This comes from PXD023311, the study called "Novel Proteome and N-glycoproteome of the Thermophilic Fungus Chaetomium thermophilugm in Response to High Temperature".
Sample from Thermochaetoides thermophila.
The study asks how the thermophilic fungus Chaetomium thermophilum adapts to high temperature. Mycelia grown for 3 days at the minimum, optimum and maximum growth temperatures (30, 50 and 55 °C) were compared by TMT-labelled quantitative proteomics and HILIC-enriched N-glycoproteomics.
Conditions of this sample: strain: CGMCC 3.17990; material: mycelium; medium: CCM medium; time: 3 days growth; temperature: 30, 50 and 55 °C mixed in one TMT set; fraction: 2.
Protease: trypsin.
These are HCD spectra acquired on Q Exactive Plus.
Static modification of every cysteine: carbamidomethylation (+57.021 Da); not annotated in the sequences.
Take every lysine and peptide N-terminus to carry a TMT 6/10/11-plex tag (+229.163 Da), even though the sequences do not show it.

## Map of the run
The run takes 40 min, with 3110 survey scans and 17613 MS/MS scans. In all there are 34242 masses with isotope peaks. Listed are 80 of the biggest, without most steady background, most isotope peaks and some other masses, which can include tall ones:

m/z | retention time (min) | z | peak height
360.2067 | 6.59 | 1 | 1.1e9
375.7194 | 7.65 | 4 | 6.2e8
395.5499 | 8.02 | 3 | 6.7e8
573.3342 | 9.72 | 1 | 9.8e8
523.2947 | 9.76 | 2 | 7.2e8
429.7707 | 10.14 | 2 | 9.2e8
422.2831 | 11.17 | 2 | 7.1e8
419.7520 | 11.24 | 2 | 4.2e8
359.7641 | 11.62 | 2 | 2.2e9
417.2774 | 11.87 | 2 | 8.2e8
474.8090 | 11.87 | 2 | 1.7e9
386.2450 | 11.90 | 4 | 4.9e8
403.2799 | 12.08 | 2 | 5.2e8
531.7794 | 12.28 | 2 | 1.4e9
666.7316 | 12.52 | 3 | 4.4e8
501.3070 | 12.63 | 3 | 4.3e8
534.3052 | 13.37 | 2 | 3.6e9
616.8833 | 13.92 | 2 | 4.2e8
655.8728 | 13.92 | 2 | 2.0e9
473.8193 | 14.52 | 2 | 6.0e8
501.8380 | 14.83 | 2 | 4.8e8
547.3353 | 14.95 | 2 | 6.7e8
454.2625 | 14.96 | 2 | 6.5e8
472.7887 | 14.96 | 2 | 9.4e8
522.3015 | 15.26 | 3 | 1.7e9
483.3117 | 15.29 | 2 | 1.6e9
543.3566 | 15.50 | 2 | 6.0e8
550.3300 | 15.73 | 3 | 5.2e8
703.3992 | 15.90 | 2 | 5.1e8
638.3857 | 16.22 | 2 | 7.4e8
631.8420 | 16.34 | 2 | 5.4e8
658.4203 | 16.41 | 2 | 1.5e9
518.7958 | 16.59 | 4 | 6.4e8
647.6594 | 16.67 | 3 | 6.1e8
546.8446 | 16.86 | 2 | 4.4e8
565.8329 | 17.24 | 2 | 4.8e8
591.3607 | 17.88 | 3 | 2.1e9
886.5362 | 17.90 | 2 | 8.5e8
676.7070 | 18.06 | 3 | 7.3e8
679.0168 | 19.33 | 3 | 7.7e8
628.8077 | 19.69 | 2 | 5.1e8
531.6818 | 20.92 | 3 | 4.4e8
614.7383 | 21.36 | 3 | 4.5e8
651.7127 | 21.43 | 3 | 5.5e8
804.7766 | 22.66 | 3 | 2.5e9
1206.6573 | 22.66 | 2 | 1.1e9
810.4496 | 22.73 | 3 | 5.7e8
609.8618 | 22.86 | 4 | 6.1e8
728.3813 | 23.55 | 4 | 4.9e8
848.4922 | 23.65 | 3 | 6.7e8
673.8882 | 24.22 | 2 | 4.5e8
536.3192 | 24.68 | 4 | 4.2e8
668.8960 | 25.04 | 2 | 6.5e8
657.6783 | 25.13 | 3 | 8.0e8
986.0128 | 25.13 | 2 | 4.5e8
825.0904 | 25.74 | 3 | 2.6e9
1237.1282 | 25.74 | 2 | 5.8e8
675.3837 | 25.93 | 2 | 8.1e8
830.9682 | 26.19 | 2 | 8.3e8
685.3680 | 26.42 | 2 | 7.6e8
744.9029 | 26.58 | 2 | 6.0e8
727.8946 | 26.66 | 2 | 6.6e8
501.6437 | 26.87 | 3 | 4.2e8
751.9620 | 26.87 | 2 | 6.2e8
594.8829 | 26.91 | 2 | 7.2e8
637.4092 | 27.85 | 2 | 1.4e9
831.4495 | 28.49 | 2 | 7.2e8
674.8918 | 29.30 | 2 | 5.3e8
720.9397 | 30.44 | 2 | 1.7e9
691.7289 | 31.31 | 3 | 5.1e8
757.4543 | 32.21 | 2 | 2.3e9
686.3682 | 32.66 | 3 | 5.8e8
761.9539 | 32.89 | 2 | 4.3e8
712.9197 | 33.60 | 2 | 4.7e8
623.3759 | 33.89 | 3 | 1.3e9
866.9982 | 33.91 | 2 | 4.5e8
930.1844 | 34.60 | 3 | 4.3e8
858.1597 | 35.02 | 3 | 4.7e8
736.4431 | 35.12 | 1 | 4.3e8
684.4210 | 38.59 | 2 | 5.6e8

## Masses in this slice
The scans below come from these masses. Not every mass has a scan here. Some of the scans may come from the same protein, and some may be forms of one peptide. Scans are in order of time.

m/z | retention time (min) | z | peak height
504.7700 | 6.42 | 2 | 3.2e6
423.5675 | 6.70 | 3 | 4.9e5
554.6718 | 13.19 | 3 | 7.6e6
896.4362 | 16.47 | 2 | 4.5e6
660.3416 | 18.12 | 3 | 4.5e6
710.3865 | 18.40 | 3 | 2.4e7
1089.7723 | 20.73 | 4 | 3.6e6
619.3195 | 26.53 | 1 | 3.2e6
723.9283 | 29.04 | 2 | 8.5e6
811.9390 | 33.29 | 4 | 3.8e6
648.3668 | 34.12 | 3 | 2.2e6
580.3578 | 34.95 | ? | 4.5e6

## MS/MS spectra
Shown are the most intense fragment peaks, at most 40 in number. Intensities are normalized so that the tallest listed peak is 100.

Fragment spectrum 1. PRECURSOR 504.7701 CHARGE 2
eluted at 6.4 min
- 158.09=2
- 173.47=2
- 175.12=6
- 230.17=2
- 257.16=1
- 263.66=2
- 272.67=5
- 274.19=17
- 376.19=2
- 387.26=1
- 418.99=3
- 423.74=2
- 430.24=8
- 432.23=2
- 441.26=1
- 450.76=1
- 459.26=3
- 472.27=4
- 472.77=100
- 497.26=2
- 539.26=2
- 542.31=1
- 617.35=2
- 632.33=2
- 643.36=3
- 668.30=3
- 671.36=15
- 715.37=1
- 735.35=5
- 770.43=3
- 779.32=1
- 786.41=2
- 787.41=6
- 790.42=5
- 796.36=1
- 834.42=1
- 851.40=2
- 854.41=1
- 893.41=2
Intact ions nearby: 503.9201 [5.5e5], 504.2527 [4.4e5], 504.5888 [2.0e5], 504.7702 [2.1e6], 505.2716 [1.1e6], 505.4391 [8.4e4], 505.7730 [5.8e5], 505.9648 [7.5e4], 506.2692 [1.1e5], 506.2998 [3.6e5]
Candidates:
1) M[+15.9949]ASAEVR, probability 0.95
Peak labels: y1-NH3 at 158.09, y1 at 175.12, whole tag at 230.17, y2-NH3 at 257.16, y2 at 274.19, parent-CH4SO(2+) at 472.77, b4-CH4SO at 542.31, y6 at 632.33, b5-CH4SO at 671.36, b5 at 735.35, b6-CH4SO at 770.43, b6 at 834.42

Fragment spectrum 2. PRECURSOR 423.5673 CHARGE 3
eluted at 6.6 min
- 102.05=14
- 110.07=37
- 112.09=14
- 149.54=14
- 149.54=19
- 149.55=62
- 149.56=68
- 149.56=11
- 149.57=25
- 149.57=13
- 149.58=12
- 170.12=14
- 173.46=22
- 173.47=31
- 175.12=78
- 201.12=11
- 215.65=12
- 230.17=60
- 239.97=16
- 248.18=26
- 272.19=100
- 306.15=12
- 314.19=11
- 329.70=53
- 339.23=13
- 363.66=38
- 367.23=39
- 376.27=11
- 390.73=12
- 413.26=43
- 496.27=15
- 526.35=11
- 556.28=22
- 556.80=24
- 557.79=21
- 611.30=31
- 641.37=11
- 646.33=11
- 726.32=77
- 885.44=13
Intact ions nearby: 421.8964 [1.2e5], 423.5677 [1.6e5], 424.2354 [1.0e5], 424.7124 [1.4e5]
Candidates:
1) HEDDIVRR, probability 0.99
Peak labels: E immonium at 102.05, H immonium at 110.07, R-NH3 immonium at 112.09, y1 at 175.12, y3(2+) at 215.65, whole tag at 230.17, y4(2+) at 272.19, b3(2+) at 306.15, y2-NH3 at 314.19, y5(2+) at 329.70, a1 at 339.23, b4(2+) at 363.66, b1 at 367.23, y3-NH3 at 413.26, b2 at 496.27, y4-NH3 at 526.35, b3 at 611.30, y5-NH3 at 641.37, b4 at 726.32, y7-NH3 at 885.44

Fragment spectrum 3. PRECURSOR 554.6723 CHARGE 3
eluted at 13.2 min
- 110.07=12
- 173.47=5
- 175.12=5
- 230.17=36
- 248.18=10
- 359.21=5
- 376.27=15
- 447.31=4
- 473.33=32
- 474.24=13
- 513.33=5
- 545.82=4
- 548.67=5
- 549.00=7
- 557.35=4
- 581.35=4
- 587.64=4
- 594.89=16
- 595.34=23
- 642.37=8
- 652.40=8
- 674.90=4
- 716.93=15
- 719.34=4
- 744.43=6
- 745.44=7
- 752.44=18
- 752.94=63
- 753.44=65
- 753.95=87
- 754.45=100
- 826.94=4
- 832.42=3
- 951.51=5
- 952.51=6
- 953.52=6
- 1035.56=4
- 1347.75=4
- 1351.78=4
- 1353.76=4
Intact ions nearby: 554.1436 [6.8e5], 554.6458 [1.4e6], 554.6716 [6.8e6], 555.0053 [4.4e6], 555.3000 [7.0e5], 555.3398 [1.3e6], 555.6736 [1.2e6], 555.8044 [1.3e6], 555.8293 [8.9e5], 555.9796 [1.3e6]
Candidates:
1) EDASSLKPK, probability 0.99
Peak labels: whole tag at 230.17, b1 at 359.21, y1 at 376.27, y2 at 473.33, b2 at 474.24, parent-H2O(3+) at 548.67, parent-H2O(3+) M+1 at 549.00, y7(2+) at 594.89, b7(2+) at 595.34, y8(2+) at 652.40, b5 at 719.34, b6 at 832.42

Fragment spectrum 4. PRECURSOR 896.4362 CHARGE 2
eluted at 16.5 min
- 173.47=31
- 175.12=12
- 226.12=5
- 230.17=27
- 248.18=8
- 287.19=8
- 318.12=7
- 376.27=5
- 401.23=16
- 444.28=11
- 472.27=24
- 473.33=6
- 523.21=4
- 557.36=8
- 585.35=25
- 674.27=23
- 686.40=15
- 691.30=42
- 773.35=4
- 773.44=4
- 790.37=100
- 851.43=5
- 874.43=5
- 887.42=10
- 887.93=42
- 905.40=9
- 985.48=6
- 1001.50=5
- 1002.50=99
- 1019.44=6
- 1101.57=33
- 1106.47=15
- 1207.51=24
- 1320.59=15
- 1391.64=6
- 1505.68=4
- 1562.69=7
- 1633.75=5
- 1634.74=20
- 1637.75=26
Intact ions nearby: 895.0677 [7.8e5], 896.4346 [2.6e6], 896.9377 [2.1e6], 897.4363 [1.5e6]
Candidates:
1) GNALTSNDVPAGMCR, probability 0.99
Peak labels: y1 at 175.12, internal PAG at 226.12, whole tag at 230.17, b1 at 287.19, y2-NH3 at 318.12, b2 at 401.23, a3 at 444.28, b3 at 472.27, y4 at 523.21, a4 at 557.36, b4 at 585.35, y6-NH3 at 674.27, b5 at 686.40, y6 at 691.30, y7-NH3 at 773.35, b6 at 773.44, y7 at 790.37, parent-NH3(2+) at 887.93, y8 at 905.40, b8-NH3 at 985.48, b8 at 1002.50, y9 at 1019.44, b9 at 1101.57, y10 at 1106.47, y11 at 1207.51, y12 at 1320.59, y13 at 1391.64, y14 at 1505.68

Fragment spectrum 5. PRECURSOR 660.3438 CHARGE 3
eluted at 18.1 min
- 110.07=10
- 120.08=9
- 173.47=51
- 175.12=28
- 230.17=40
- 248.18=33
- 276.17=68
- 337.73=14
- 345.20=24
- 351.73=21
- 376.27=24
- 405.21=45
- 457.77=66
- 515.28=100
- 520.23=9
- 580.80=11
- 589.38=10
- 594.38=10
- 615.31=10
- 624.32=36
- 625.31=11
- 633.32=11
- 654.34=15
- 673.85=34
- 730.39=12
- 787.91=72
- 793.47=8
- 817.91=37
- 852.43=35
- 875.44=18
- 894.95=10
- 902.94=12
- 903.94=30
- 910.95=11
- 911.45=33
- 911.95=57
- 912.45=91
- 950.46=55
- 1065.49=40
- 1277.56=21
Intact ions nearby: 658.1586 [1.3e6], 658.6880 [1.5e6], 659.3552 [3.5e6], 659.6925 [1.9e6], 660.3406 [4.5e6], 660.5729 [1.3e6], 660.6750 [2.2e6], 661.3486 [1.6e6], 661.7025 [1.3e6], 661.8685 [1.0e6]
Candidates:
1) DKPDDMSVLDETR, probability 0.99
Peak labels: y1 at 175.12, whole tag at 230.17, y2 at 276.17, b1 at 345.20, b2(2+) at 351.73, y3 at 405.21, b4(2+) at 457.77, b5(2+) at 515.28, y4 at 520.23, b6(2+) at 580.80, b7(2+) at 624.32, y5 at 633.32, parent-H2O(3+) at 654.34, b8(2+) at 673.85, b9(2+) at 730.39, b10(2+) at 787.91, y12(2+) at 817.91, b11(2+) at 852.43, y8 at 950.46, y9 at 1065.49, y11 at 1277.56

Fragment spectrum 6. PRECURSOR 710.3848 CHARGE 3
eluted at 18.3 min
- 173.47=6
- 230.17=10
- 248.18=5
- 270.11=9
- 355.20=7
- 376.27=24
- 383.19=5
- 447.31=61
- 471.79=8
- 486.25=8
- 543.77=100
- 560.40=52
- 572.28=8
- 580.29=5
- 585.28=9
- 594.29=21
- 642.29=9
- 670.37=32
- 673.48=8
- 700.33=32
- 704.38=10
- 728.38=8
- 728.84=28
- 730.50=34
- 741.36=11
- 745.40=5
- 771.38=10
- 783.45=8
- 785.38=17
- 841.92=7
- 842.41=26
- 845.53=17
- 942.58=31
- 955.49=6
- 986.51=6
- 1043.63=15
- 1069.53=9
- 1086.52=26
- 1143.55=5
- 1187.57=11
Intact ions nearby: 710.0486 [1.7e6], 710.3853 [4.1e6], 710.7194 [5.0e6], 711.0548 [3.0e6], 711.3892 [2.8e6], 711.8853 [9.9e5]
Candidates:
1) REETPEDTPDGLLAK, probability 0.99
Peak labels: whole tag at 230.17, internal PDG at 270.11, y1 at 376.27, internal PDGL at 383.19, y2 at 447.31, y7(2+) at 471.79, b6(2+) at 486.25, b7(2+) at 543.77, y3 at 560.40, b8-H2O(2+) at 585.28, b8(2+) at 594.29, y4 at 673.48, b10(2+) at 700.33, parent-H2O(3+) at 704.38, b4-NH3 at 728.38, b11(2+) at 728.84, y5 at 730.50, b4 at 745.40, b12(2+) at 785.38, b13(2+) at 841.92, y6 at 845.53, y7 at 942.58, y8 at 1043.63, b7 at 1086.52, b8 at 1187.57

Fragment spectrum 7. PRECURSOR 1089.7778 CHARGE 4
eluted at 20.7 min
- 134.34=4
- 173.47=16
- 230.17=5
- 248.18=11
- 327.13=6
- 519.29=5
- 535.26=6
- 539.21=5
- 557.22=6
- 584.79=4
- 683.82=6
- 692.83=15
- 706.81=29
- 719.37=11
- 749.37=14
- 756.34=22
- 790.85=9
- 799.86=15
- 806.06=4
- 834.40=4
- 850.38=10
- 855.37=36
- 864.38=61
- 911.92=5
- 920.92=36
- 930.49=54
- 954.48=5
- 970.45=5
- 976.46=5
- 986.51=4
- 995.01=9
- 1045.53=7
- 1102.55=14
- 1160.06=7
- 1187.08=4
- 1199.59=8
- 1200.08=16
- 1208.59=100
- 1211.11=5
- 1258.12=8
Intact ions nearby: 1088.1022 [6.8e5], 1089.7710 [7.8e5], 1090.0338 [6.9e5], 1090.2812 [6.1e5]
Candidates: no peptide assigned

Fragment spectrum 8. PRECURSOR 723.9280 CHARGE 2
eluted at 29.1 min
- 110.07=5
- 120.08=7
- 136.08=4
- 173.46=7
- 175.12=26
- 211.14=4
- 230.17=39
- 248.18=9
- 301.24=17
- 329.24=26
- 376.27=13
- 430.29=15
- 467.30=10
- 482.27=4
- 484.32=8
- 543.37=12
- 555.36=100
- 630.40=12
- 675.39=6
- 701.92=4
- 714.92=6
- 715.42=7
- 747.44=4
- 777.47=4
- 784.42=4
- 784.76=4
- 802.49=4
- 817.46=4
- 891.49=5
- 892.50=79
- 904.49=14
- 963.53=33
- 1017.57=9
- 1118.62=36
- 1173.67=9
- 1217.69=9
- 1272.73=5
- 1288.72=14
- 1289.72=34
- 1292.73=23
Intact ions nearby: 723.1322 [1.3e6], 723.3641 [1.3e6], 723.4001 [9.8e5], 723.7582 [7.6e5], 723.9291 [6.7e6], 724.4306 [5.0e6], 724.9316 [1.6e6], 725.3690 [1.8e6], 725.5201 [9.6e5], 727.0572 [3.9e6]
Candidates:
1) VTLSFDAPLVR, probability 0.99
Peak labels: F immonium at 120.08, y1 at 175.12, internal PL at 211.14, whole tag at 230.17, a1 at 301.24, b1 at 329.24, b2 at 430.29, y4-NH3 at 467.30, y4 at 484.32, b3 at 543.37, y5 at 555.36, b4 at 630.40, parent-H2O(2+) at 714.92, parent-H2O(2+) M+1 at 715.42, b5 at 777.47, y7 at 817.46, b6 at 892.50, y8 at 904.49, b7 at 963.53, y9 at 1017.57, y10 at 1118.62, b9 at 1173.67, b10 at 1272.73

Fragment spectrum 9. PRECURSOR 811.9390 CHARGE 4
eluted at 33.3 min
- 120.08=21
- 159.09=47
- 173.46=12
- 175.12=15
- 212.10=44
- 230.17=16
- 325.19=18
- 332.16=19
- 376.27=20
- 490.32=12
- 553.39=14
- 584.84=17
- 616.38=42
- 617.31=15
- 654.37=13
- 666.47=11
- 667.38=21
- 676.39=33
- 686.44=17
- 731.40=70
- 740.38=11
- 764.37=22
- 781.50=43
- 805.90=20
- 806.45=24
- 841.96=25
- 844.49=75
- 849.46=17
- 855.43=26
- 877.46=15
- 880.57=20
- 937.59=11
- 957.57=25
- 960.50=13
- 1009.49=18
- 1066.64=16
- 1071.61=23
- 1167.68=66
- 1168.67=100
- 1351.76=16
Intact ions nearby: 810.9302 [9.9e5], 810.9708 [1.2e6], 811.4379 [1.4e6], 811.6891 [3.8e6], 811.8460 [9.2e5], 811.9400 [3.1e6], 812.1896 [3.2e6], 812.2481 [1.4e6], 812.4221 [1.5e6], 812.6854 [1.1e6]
Candidates: none found

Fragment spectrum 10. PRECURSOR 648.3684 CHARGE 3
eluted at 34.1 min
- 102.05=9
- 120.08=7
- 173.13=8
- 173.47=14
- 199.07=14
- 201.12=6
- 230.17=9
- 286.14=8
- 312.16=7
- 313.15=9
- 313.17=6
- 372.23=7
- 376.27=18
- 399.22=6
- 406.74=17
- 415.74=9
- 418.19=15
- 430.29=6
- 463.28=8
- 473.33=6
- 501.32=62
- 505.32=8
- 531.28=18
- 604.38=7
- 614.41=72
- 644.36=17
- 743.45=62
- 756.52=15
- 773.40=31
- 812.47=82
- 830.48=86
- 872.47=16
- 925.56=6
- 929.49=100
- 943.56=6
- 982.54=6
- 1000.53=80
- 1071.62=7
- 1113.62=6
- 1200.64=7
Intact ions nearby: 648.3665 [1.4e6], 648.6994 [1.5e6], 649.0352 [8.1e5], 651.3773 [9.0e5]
Candidates: no reliable match

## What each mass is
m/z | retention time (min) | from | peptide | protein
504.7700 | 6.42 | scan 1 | M[+15.9949]ASAEVR | Putative GTPase-activating protein (G0S1T0)
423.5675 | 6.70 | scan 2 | HEDDIVRR | Putative GTPase-activating protein (G0S1T0)
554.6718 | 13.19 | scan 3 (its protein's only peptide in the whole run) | EDASSLKPK | Iron-sulfur clusters transporter ATM1, mitochondrial (G0SBE6) (rests on one peptide)
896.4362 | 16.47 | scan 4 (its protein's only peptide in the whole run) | GNALTSNDVPAGMCR | Ubiquitin-like modifier-activating enzyme ATG7 (G0SDM2) (rests on one peptide)
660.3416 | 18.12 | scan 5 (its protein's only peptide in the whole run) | DKPDDMSVLDETR | Casein kinase II subunit beta (G0S938) (rests on one peptide)
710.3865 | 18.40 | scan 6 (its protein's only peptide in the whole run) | REETPEDTPDGLLAK | RNA splicing factor PRP9-like protein (G0S767) (rests on one peptide)
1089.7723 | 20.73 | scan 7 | unassigned | -
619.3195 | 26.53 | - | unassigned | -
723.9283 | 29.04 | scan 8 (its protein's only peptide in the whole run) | VTLSFDAPLVR | Nucleolar essential protein 1 (G0SAY9) (rests on one peptide)
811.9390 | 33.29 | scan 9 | unassigned | -
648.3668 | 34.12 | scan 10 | unassigned | -
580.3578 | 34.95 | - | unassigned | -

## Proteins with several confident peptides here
- Scans 1 and 2: 2 peptides of Putative GTPase-activating protein (CTHT_0014700, G0S1T0, Chaetomium thermophilum). These scans cover residues 1-7 and 619-626 of its 710 residues.